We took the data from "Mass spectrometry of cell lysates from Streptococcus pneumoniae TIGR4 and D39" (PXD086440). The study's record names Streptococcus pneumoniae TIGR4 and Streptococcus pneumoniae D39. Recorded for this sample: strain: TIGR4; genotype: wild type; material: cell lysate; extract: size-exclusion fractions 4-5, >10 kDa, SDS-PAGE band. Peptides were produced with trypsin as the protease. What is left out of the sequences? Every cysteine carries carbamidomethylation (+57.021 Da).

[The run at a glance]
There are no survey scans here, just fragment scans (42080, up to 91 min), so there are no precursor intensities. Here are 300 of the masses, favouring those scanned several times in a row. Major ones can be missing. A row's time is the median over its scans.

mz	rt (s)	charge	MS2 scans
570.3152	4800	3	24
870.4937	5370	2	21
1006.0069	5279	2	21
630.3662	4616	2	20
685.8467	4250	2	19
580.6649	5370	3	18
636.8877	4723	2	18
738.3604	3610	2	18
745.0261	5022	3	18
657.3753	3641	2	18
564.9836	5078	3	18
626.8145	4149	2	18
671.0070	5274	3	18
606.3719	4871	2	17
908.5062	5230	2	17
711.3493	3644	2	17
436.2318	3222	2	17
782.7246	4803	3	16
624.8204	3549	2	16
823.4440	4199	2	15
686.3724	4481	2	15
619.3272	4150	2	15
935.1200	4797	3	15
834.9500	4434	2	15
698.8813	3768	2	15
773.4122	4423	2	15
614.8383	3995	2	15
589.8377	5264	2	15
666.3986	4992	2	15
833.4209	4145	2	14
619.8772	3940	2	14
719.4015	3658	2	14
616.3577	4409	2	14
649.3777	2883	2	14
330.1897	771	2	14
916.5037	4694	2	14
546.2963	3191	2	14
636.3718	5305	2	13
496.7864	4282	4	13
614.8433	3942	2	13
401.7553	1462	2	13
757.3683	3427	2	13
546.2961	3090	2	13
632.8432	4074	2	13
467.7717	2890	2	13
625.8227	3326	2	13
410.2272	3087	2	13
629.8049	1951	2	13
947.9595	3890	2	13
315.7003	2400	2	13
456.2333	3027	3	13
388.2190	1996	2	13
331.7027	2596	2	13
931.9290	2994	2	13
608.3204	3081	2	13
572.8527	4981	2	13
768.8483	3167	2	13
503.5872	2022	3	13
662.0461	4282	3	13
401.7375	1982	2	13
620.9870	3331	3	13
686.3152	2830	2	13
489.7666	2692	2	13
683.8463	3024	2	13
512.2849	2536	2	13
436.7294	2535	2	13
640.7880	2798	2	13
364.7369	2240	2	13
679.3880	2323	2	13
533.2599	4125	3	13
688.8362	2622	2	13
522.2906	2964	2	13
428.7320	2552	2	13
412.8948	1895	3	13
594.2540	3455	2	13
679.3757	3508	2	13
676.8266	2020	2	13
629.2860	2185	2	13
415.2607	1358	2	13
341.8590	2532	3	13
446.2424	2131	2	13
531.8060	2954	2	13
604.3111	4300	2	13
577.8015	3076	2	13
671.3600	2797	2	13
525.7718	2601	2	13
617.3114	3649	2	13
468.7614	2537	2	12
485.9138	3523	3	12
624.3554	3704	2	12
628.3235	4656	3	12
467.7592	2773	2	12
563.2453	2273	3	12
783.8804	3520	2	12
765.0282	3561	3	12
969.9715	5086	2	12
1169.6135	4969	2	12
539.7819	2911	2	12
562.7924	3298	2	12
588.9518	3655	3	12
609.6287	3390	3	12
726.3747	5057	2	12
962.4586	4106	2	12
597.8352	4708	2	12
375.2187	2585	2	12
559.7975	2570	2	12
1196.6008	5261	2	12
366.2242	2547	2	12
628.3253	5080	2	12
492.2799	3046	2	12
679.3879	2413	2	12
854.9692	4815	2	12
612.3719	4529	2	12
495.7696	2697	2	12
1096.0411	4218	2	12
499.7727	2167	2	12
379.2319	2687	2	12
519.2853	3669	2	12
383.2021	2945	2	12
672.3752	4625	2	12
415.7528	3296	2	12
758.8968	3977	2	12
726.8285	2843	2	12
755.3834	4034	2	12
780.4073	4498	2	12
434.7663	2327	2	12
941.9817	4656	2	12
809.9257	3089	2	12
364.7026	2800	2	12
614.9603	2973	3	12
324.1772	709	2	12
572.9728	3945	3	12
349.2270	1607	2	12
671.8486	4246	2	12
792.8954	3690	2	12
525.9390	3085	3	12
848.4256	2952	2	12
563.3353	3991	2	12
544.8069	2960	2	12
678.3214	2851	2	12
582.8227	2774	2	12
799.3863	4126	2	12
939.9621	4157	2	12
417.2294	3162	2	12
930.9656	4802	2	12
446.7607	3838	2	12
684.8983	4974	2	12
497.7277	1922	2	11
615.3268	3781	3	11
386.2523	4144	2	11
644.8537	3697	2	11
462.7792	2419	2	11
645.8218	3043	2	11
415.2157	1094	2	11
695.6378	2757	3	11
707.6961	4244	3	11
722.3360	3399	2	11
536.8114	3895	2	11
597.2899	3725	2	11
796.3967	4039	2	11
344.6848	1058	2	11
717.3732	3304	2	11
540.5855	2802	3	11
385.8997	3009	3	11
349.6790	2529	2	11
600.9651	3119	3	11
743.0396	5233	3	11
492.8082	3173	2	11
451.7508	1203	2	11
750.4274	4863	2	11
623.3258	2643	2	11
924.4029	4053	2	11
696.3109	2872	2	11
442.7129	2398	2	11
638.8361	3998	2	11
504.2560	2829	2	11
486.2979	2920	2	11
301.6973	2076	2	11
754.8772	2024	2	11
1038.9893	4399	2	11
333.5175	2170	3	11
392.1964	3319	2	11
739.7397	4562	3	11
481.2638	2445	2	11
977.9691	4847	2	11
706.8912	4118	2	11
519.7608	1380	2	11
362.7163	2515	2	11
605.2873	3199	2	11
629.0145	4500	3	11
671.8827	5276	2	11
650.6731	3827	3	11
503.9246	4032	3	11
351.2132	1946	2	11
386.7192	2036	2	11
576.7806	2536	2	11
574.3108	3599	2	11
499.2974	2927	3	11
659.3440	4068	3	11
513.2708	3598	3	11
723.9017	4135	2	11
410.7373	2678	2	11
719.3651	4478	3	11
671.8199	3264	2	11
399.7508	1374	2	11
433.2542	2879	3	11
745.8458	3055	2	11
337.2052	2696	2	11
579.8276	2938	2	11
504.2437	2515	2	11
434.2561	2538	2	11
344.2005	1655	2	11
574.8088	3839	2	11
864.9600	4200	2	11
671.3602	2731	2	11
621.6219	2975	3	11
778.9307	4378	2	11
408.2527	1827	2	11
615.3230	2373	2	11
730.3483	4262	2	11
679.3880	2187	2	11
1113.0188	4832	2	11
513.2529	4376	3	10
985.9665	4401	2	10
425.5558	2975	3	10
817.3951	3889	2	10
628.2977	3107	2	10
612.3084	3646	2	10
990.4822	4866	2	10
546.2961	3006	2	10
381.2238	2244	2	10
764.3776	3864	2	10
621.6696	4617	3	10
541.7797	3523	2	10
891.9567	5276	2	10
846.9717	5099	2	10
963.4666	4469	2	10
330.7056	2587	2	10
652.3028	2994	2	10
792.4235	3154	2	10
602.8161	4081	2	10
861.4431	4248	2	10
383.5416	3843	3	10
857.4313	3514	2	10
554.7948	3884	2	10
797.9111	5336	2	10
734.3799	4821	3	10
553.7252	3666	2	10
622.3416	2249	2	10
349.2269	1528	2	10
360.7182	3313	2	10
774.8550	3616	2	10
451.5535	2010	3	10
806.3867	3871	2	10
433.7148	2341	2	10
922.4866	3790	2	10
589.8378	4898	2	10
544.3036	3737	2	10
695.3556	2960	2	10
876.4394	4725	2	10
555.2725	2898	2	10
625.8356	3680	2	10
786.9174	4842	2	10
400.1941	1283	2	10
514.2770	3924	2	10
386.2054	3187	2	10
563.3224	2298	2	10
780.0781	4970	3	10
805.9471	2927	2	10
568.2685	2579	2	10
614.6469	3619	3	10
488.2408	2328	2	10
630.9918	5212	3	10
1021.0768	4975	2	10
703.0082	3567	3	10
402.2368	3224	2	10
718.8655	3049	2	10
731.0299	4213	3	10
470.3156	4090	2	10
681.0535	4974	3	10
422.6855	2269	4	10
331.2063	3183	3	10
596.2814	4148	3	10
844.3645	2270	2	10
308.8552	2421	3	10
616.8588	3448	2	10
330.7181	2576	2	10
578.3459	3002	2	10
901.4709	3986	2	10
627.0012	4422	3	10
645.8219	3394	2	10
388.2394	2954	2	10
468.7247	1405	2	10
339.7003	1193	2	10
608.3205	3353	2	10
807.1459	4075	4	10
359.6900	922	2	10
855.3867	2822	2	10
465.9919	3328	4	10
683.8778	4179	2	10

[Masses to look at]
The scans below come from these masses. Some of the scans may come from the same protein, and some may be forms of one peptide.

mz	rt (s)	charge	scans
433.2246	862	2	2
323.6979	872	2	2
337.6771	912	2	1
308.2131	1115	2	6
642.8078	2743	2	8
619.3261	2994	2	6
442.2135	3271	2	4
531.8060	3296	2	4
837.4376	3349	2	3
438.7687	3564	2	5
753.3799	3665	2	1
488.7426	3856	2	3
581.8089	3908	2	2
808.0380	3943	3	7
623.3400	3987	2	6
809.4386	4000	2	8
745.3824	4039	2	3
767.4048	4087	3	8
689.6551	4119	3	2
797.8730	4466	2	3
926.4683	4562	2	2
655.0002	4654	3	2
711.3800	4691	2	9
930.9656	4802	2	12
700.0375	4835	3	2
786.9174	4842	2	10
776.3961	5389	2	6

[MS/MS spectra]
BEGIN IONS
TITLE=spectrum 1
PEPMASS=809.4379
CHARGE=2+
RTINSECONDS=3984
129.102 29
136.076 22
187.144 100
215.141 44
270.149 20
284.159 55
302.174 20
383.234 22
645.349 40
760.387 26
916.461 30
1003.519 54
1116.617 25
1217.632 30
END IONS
Fragment matches:
- y6, 645.349
- y7 +D, 760.387
- y9 +GV, 916.461
- y10 +S, 1003.519
- y12 +TL, 1217.632
- b2 +TI, 215.141
- b3 +S, 302.174
- y1-H2O, 129.102
- b3-H2O, 284.159
- b4-H2O, 383.234
- a2, 187.144
Proposed peptides:
- TISVTLSGVDGAEQIK [90%]

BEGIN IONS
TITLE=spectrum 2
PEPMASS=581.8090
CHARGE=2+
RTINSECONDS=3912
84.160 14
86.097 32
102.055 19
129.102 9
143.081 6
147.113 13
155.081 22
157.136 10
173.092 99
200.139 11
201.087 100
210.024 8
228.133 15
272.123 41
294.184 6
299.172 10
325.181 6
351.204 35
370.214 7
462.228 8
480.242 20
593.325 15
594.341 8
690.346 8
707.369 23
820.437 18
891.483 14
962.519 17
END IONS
Fragment matches:
- y1 +K, 147.113
- y2 +F, 294.184
- y3 +G, 351.204
- y4 +E, 480.242
- y5 +L, 593.325
- y6 +N, 707.369
- y7 +L, 820.437
- y8 +A, 891.483
- y9 +A, 962.519
- b2 +AE, 201.087
- b3 +A, 272.123
- y1-H2O, 129.102
- y4-H2O, 462.228
- y6-NH3, 690.346
- a2, 173.092
- internal AA, 143.081
- internal LN-CO, 200.139
- internal LN, 228.133
- internal ALN, 299.172
- imm L/I, 86.097
- imm E, 102.055
Proposed peptides:
- AEAALNLEGFK [99%]

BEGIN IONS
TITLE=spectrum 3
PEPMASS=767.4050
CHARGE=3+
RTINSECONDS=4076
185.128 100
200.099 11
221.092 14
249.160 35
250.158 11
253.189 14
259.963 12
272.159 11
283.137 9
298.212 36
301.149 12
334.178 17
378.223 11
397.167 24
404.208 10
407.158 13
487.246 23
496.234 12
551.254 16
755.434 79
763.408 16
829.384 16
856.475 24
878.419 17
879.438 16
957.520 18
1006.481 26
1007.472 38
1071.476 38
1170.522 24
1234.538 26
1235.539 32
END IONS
Fragment matches:
- y7, 755.434
- y7²⁺, 378.223
- y8 +T, 856.475
- y9 +T, 957.520
- b2 +AQ, 200.099
- b3 +T, 301.149
- y5-H2O²⁺, 272.159
- y15-NH3²⁺, 763.408
- b3-H2O, 283.137
- internal PPSD, 397.167
Proposed peptides:
- AQTATVADGTVTNLTTPPSDVLK [60%]

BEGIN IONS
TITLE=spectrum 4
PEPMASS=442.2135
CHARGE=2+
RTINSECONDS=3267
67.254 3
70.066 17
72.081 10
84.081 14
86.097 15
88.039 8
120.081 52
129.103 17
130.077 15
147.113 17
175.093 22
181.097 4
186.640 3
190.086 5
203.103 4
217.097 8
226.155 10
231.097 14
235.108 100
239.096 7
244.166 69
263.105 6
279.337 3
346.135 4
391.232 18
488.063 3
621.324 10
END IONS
Fragment matches:
- y1 +K, 147.113
- y2 +P, 244.166
- y3 +F, 391.232
- y5 +TE, 621.324
- b2 +DF, 263.105
- y1-H2O, 129.103
- y2-H2O, 226.155
- b3-H2O, 346.135
- a1, 88.039
- a2, 235.108
- internal TE-CO, 203.103
- internal TE, 231.097
- imm P, 70.066
- imm K-NH3, 84.081
- imm F, 120.081
Proposed peptides:
- DFTEFPK [98%]

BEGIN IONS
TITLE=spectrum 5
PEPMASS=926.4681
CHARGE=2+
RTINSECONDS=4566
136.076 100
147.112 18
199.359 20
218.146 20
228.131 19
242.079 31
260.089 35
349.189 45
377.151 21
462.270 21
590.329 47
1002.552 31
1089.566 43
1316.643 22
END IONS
Fragment matches:
- y1 +K, 147.112
- y2 +A, 218.146
- y3 +M, 349.189
- y4 +I, 462.270
- y6 +GA, 590.329
- y10, 1002.552
- y11 +S, 1089.566
- b3 +DGS, 260.089
- b3-H2O, 242.079
- internal LN, 228.131
- imm Y, 136.076
Proposed peptides:
- DGSYLNLSGNQIGAIMAK [90%]

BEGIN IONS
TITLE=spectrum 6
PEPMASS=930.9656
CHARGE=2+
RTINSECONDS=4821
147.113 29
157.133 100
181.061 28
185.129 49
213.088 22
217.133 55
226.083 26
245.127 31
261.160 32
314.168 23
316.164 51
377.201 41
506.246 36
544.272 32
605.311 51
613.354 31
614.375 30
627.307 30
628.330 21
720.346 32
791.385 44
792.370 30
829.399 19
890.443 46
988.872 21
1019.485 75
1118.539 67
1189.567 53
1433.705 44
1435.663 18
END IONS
Fragment matches:
- y1 +K, 147.113
- y3 +TE, 377.201
- y4 +E, 506.246
- y5 +V, 605.311
- y6 +D, 720.346
- y7 +A, 791.385
- y8 +V, 890.443
- y9 +E, 1019.485
- y10 +V, 1118.539
- y13 +PFA, 1433.705
- b2 +AI, 185.129
- b3 +E, 314.168
- a2, 157.133
- internal PF-CO, 217.133
- internal PF, 245.127
- internal PFA, 316.164
- internal PFAVE, 544.272
Proposed peptides:
- AIENPFAVEVADVETEK [99%]

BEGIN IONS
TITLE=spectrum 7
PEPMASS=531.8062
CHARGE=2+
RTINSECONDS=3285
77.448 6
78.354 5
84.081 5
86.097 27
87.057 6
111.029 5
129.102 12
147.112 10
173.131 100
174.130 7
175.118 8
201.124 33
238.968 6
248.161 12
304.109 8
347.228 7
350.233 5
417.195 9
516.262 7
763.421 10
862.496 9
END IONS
Fragment matches:
- y1 +K, 147.112
- y2 +T, 248.161
- y3 +V, 347.228
- y7, 763.421
- y8 +V, 862.496
- b2 +SI, 201.124
- y1-H2O, 129.102
- a2, 173.131
- internal STDL, 417.195
- imm K-NH3, 84.081
- imm L/I, 86.097
Proposed peptides:
- SIVSTDLVTK [99%]

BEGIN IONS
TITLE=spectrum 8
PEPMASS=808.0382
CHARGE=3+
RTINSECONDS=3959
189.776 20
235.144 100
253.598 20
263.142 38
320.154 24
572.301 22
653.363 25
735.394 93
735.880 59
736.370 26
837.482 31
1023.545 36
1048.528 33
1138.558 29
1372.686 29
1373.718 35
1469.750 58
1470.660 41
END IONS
Fragment matches:
- y5, 653.363
- y7 +AL, 837.482
- y9 +AD, 1023.545
- y10 +D, 1138.558
- y12 +PH, 1372.686
- y13 +P, 1469.750
- b2 +VY, 263.142
- a2, 235.144
Proposed peptides:
- VYGEDGGQM(ox)PPHDADALTTYIR [90%]

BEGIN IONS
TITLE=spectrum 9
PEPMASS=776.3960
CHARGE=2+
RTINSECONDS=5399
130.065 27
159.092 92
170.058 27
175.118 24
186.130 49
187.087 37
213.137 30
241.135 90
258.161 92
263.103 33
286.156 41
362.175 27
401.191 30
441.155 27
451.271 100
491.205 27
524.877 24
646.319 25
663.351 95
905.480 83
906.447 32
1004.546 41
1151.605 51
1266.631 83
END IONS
Fragment matches:
- y1 +R, 175.118
- y3 +YL, 451.271
- y5 +PD, 663.351
- y7 +EL, 905.480
- y8 +V, 1004.546
- y9 +F, 1151.605
- y10 +D, 1266.631
- b2 +WV, 286.156
- b3 +D, 401.191
- y5-NH3, 646.319
- a2, 258.161
- internal DF, 263.103
- internal VDF, 362.175
- imm W, 159.092
Proposed peptides:
- WVDFVELPDYLR [99%]

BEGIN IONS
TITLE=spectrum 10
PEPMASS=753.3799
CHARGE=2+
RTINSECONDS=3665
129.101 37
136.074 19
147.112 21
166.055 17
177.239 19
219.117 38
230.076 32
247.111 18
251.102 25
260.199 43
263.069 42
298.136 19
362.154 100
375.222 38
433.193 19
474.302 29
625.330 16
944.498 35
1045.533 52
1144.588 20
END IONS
Fragment matches:
- y1 +K, 147.112
- y2 +L, 260.199
- y3 +D, 375.222
- y9, 944.498
- y1-H2O, 129.101
- b3-CH4SO, 298.136
Proposed peptides:
- VDM(ox)VTGNADLVDLK [90%]

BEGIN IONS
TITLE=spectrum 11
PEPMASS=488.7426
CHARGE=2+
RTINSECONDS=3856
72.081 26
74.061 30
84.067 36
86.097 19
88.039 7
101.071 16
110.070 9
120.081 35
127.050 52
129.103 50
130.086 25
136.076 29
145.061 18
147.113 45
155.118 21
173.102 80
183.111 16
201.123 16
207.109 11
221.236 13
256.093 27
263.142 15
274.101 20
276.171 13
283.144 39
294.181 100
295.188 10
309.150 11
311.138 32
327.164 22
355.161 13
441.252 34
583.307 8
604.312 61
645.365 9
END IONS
Fragment matches:
- y1 +K, 147.113
- y2 +F, 294.181
- y3 +F, 441.252
- y4 +Y, 604.312
- b3 +GDT, 274.101
- y1-H2O, 129.103
- y1-NH3, 130.086
- y2-H2O, 276.171
- b3-H2O, 256.093
- b4-H2O, 355.161
- a2, 145.061
- internal TV-H2O, 183.111
- internal TV, 201.123
- internal YF-CO, 283.144
- internal YF, 311.138
- imm V, 72.081
- imm T, 74.061
- imm D, 88.039
- imm F, 120.081
- imm Y, 136.076
Proposed peptides:
- GDTVYFFK [98%]

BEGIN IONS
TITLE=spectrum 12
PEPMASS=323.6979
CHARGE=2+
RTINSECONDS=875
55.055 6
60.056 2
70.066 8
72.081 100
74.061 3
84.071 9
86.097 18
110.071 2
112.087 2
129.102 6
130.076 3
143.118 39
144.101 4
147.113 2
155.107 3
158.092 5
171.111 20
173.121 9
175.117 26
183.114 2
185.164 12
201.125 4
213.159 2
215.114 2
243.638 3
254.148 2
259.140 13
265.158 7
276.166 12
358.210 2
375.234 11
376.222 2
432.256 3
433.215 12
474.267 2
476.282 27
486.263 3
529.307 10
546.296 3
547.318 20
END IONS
Fragment matches: none
Proposed peptides: no confident match

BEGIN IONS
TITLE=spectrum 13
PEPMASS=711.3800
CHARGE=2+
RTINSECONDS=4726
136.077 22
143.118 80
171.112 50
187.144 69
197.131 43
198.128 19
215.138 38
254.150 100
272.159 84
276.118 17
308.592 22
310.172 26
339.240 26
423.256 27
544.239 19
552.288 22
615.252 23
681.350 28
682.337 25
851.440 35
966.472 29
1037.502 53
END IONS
Fragment matches:
- y2 +YK, 310.172
- y3 +I, 423.256
- y4 +E, 552.288
- y5 +E, 681.350
- y7 +GI, 851.440
- y8 +D, 966.472
- y9 +A, 1037.502
- b2 +GL, 171.112
- b3 +T, 272.159
- b3-H2O, 254.150
- a2, 143.118
- internal LT-CO, 187.144
- internal LT, 215.138
- imm Y, 136.077
Proposed peptides:
- GLTLADGIEEIYK [99%]

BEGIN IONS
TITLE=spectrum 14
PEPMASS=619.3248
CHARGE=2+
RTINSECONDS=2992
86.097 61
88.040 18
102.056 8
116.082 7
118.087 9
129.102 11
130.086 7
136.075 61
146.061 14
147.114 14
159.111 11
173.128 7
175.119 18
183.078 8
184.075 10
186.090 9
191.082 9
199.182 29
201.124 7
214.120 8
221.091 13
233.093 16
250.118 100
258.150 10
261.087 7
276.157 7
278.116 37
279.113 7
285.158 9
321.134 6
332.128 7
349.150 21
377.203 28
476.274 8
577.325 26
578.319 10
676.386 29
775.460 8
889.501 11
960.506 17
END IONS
Fragment matches:
- y1 +K, 147.114
- y2 +E, 276.157
- y3 +T, 377.203
- y4 +V, 476.274
- y5 +T, 577.325
- y6 +V, 676.386
- y7 +V, 775.460
- y8 +N, 889.501
- b2 +NY, 278.116
- b3 +A, 349.150
- y1-H2O, 129.102
- y1-NH3, 130.086
- y2-H2O, 258.150
- b2-NH3, 261.087
- b3-NH3, 332.128
- a2, 250.118
- internal VT-CO, 173.128
- internal AN, 186.090
- internal VT, 201.124
- internal NV, 214.120
- internal ANV, 285.158
- imm E, 102.056
- imm Y, 136.075
Proposed peptides:
- NYANVVTVTEK [99%]

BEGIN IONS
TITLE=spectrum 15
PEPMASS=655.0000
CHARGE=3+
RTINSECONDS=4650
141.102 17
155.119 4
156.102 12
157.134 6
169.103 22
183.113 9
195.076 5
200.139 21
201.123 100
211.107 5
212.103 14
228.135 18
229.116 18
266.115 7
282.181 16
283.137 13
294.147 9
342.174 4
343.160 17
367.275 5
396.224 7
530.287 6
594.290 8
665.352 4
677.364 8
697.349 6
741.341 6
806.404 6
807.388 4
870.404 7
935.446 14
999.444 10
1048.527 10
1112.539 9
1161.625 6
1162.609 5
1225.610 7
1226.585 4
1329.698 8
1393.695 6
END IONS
Fragment matches:
- y2 +M(ox)K, 294.147
- y5 +GKD, 594.290
- y7 +EF, 870.404
- y8 +E, 999.444
- y9 +I, 1112.539
- y10 +L, 1225.610
- y12 +PA, 1393.695
- y12²⁺, 697.349
- b2 +DI, 229.116
- b3 +N, 343.160
- y6-CH4SO, 677.364
- y7-CH4SO, 806.404
- y8-CH4SO, 935.446
- y9-CH4SO, 1048.527
- y12-CH4SO, 1329.698
- y12-CH4SO²⁺, 665.352
- b2-H2O, 211.107
- a2, 201.123
- internal IN-CO, 200.139
- internal NP, 212.103
- internal IN, 228.135
- internal PAL, 282.181
- internal NPA, 283.137
- internal NIN, 342.174
- internal INPA, 396.224
Proposed peptides:
- DININPALIEEFGKDM(ox)K [99%]

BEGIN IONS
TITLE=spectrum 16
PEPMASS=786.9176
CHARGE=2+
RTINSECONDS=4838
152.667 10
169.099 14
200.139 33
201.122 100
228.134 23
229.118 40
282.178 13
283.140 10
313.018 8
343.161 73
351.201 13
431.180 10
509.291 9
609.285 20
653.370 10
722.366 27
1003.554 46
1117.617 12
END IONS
Compared with scan 15, the neutral mass is about 390.16 Da lighter. The peaks in common include that scan's b2 and b3. Shifted by that mass: scan 15's y8 to 609.285 (y5 here), y9 to 722.366 (y6 here), y12 to 1003.554 (y9 here).
Fragment matches:
- y3 +FGK, 351.201
- y5 +EE, 609.285
- y6 +I, 722.366
- y9 +PAL, 1003.554
- b2 +DI, 229.118
- b3 +N, 343.161
- a2, 201.122
- internal PA, 169.099
- internal IN-CO, 200.139
- internal IN, 228.134
- internal NPA, 283.140
Proposed peptides:
- DININPALIEEFGK [90%]

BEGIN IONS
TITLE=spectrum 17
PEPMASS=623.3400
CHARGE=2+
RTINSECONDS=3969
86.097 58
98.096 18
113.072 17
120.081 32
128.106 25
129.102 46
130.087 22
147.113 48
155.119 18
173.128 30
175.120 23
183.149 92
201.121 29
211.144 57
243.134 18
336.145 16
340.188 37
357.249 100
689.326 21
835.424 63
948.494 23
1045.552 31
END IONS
Fragment matches:
- y1 +K, 147.113
- y3 +PI, 357.249
- y7, 835.424
- y8 +L, 948.494
- y9 +P, 1045.552
- b2 +VT, 201.121
- y1-H2O, 129.102
- y1-NH3, 130.087
- a2, 173.128
- internal PL-CO, 183.149
- internal PL, 211.144
- internal LE, 243.134
- internal PLE, 340.188
- imm L/I, 86.097
Proposed peptides:
- VTPLEYADPIK [99%]

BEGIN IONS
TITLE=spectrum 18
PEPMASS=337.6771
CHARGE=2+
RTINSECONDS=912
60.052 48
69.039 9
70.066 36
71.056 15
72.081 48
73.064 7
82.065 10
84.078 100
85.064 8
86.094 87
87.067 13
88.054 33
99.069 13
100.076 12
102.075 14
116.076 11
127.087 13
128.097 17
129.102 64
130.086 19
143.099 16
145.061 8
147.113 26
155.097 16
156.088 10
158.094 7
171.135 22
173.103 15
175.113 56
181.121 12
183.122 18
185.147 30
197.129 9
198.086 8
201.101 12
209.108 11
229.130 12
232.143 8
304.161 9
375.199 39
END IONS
Fragment matches: none
Proposed peptides: no peptide assigned

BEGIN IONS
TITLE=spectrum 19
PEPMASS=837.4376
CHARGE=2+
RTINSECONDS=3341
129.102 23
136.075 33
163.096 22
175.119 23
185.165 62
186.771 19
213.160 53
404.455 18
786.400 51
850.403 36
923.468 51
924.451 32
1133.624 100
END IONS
Fragment matches:
- y1 +R, 175.119
- y8, 850.403
- b2 +IV, 213.160
- y9-CH4SO, 923.468
- a2, 185.165
- imm Y, 136.075
Proposed peptides:
- IVYTPLHGTGEM(ox)LAR [60%]

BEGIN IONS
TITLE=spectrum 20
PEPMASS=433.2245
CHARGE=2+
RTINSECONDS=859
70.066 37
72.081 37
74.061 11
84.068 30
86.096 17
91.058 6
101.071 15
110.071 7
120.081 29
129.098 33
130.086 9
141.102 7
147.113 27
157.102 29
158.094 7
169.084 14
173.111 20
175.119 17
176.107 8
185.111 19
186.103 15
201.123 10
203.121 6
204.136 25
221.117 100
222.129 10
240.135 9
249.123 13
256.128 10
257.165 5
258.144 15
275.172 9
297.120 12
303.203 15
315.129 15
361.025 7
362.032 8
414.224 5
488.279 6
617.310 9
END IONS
Fragment matches:
- y1 +K, 147.113
- y2 +G, 204.136
- y3 +V, 303.203
- y5 +GQ, 488.279
- b2 +TF, 249.123
- y1-NH3, 130.086
- a1, 74.061
- internal EGQ-H2O, 297.120
- internal EGQ, 315.129
- imm V, 72.081
- imm Q, 101.071
- imm F, 120.081
Proposed peptides:
- TFEGQVGK [99%]

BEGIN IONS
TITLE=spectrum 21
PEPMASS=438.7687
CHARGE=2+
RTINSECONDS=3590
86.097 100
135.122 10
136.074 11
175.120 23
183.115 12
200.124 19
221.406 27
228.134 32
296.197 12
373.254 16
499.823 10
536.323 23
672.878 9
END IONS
Fragment matches:
- y1 +R, 175.120
- y3 +VV, 373.254
- y4 +Y, 536.323
- b2 +IN, 228.134
- imm L/I, 86.097
- imm Y, 136.074
Proposed peptides:
- INIYVVR [99%]

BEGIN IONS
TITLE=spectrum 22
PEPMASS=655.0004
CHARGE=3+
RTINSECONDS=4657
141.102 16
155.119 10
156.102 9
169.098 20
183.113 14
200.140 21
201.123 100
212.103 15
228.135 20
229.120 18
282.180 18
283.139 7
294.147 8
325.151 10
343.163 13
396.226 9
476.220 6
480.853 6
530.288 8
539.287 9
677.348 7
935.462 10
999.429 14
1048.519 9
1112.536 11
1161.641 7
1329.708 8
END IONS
The same precursor as scan 15 and at about the same time. The peaks in common include scan 15's b2, b3, y2, y8 and y9.
Fragment matches:
- y2 +M(ox)K, 294.147
- y8, 999.429
- y9 +I, 1112.536
- b2 +DI, 229.120
- b3 +N, 343.163
- y12-CH4SO, 1329.708
- b3-H2O, 325.151
- a2, 201.123
- internal PA-CO, 141.102
- internal PA, 169.098
- internal IN-CO, 200.140
- internal NP, 212.103
- internal IN, 228.135
- internal NPA, 283.139
- internal INPA, 396.226
Proposed peptides:
- DININPALIEEFGKDM(ox)K [90%]

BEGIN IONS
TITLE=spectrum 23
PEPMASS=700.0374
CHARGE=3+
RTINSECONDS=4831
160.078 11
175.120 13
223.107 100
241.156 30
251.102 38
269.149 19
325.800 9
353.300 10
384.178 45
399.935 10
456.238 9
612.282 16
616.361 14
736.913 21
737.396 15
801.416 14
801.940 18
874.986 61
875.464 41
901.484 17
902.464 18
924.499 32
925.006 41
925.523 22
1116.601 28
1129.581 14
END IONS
Fragment matches:
- y1 +R, 175.120
- y10, 1116.601
- y13²⁺ +SLR, 736.913
- y16²⁺ +VFE, 924.499
- b2 +SY, 251.102
- y8-NH3, 901.484
- a2, 223.107
- y16²⁺+i, 925.006
Proposed peptides:
- SYVFESLRPTPELSFAVR [90%]

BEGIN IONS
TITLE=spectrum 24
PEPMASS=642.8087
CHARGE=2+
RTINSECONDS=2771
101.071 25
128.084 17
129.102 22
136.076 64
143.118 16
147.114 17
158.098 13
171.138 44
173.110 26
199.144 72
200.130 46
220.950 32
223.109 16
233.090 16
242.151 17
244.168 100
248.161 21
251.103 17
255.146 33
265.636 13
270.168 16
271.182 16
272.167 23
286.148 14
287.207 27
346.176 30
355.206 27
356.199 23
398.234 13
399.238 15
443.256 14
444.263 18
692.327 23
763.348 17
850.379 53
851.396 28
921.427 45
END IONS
Fragment matches:
- y6, 692.327
- y7 +A, 763.348
- y8 +S, 850.379
- y9 +A, 921.427
- b2 +YS, 251.103
- b2-H2O, 233.090
- b3-H2O, 346.176
- a2, 223.109
- imm Y, 136.076
Proposed peptides:
- YSLASATEESAR [90%]

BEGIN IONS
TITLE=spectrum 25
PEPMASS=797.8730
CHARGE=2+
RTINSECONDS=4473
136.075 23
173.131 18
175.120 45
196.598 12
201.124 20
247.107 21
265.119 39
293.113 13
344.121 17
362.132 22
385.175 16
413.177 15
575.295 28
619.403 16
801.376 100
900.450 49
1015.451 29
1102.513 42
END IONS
Fragment matches:
- y1 +R, 175.120
- y4 +WVD, 575.295
- y6 +PE, 801.376
- y7 +V, 900.450
- y9 +SD, 1102.513
- b2 +EY, 293.113
- b3-H2O, 362.132
- a2, 265.119
- internal SL, 201.124
- imm Y, 136.075
Proposed peptides:
- EYSLSDVPEWVDR [99%]

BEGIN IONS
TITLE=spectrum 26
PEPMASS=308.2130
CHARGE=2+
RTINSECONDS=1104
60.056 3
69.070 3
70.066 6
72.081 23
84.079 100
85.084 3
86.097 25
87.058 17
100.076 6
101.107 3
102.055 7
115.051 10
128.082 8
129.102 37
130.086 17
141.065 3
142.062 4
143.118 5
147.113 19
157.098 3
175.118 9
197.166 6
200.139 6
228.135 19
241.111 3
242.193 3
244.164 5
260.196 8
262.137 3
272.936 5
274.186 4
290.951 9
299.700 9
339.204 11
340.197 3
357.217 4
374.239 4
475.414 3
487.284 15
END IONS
Fragment matches: none
Proposed peptides: no reliable match

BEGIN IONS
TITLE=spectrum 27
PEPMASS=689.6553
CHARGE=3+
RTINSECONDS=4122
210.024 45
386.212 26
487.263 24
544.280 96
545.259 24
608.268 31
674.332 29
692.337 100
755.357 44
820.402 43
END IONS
Fragment matches:
- y7, 755.357
- b5, 545.259
- b6 +F, 692.337
- y4-CH4SO, 386.212
- y5-CH4SO, 487.263
- y6-CH4SO, 544.280
Proposed peptides:
- TKEDAFYTNLEFGTAGM(ox)R [60%]

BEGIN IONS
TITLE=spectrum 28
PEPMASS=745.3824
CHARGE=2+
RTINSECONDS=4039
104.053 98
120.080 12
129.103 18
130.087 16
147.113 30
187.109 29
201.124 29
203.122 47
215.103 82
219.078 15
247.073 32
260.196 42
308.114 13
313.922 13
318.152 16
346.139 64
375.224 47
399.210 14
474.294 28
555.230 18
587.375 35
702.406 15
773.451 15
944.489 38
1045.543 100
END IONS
Relative to scan 10, the neutral mass is about 16.00 Da lighter. Recurring here: scan 10's y1, y2, y3 and y9.
Fragment matches:
- y1 +K, 147.113
- y2 +L, 260.196
- y3 +D, 375.224
- y4 +V, 474.294
- y5 +L, 587.375
- y6 +D, 702.406
- y7 +A, 773.451
- y9 +GN, 944.489
- y10 +T, 1045.543
- b2 +VD, 215.103
- b3 +M, 346.139
- y1-H2O, 129.103
- y1-NH3, 130.087
- a2, 187.109
- a3, 318.152
- internal VT, 201.124
- internal DM-CO, 219.078
- internal DM, 247.073
- imm M, 104.053
Proposed peptides:
- VDMVTGNADLVDLK [99%]

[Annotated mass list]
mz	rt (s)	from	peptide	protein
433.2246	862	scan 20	TFEGQVGK	Cell shape-determining protein (A0A0H2ZR55)
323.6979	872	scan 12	not assigned	-
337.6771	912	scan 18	not assigned	-
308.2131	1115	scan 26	not assigned	-
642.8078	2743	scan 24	YSLASATEESAR	Cell shape-determining protein (A0A0H2ZR55)
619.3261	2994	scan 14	NYANVVTVTEK	Cell shape-determining protein (A0A0H2ZR55)
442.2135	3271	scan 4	DFTEFPK	Cell shape-determining protein (A0A0H2ZR55)
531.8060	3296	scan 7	SIVSTDLVTK	pgm
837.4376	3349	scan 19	IVYTPLHGTGEM(ox)LAR (uncertain)	pgm, if the peptide is right
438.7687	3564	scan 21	INIYVVR	pgm
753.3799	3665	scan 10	VDM(ox)VTGNADLVDLK	Cell shape-determining protein (A0A0H2ZR55)
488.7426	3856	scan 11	GDTVYFFK	Cell shape-determining protein (A0A0H2ZR55)
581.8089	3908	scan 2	AEAALNLEGFK	Cell shape-determining protein (A0A0H2ZR55)
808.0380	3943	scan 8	VYGEDGGQM(ox)PPHDADALTTYIR	pgm
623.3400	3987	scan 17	VTPLEYADPIK	Cell shape-determining protein (A0A0H2ZR55)
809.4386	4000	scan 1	TISVTLSGVDGAEQIK	pgm
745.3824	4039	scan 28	VDMVTGNADLVDLK	Cell shape-determining protein (A0A0H2ZR55)
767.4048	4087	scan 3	AQTATVADGTVTNLTTPPSDVLK (uncertain)	pgm, if the peptide is right
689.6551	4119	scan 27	TKEDAFYTNLEFGTAGM(ox)R (uncertain)	pgm, if the peptide is right
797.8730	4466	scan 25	EYSLSDVPEWVDR	Cell shape-determining protein (A0A0H2ZR55)
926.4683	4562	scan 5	DGSYLNLSGNQIGAIMAK	pgm
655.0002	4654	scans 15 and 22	DININPALIEEFGKDM(ox)K	pgm
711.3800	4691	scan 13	GLTLADGIEEIYK	pgm
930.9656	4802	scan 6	AIENPFAVEVADVETEK	pgm
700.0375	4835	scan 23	SYVFESLRPTPELSFAVR	pgm
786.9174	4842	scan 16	DININPALIEEFGK	pgm
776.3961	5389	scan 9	WVDFVELPDYLR	pgm

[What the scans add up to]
- Scans 1, 5, 6, 7, 8, 9, 13, 15, 16, 21, 22 and 23: 11 peptides of Phosphoglucomutase (pgm, A0A0H2ZN08). These scans cover residues 10-21, 58-64, 114-131, 155-193, 215-231, 317-334, 355-364, 437-449 and 458-473 of its 572 residues. Scans 3, 19 and 27 may belong here too.
- Scans 2, 4, 10, 11, 14, 17, 20, 24, 25 and 28: 9 peptides of Cell shape-determining protein (SPD_1380, A0A0H2ZR55). These scans cover residues 63-73, 107-124, 174-184, 199-212, 286-298, 376-387, 483-490 and 514-521 of its 531 residues.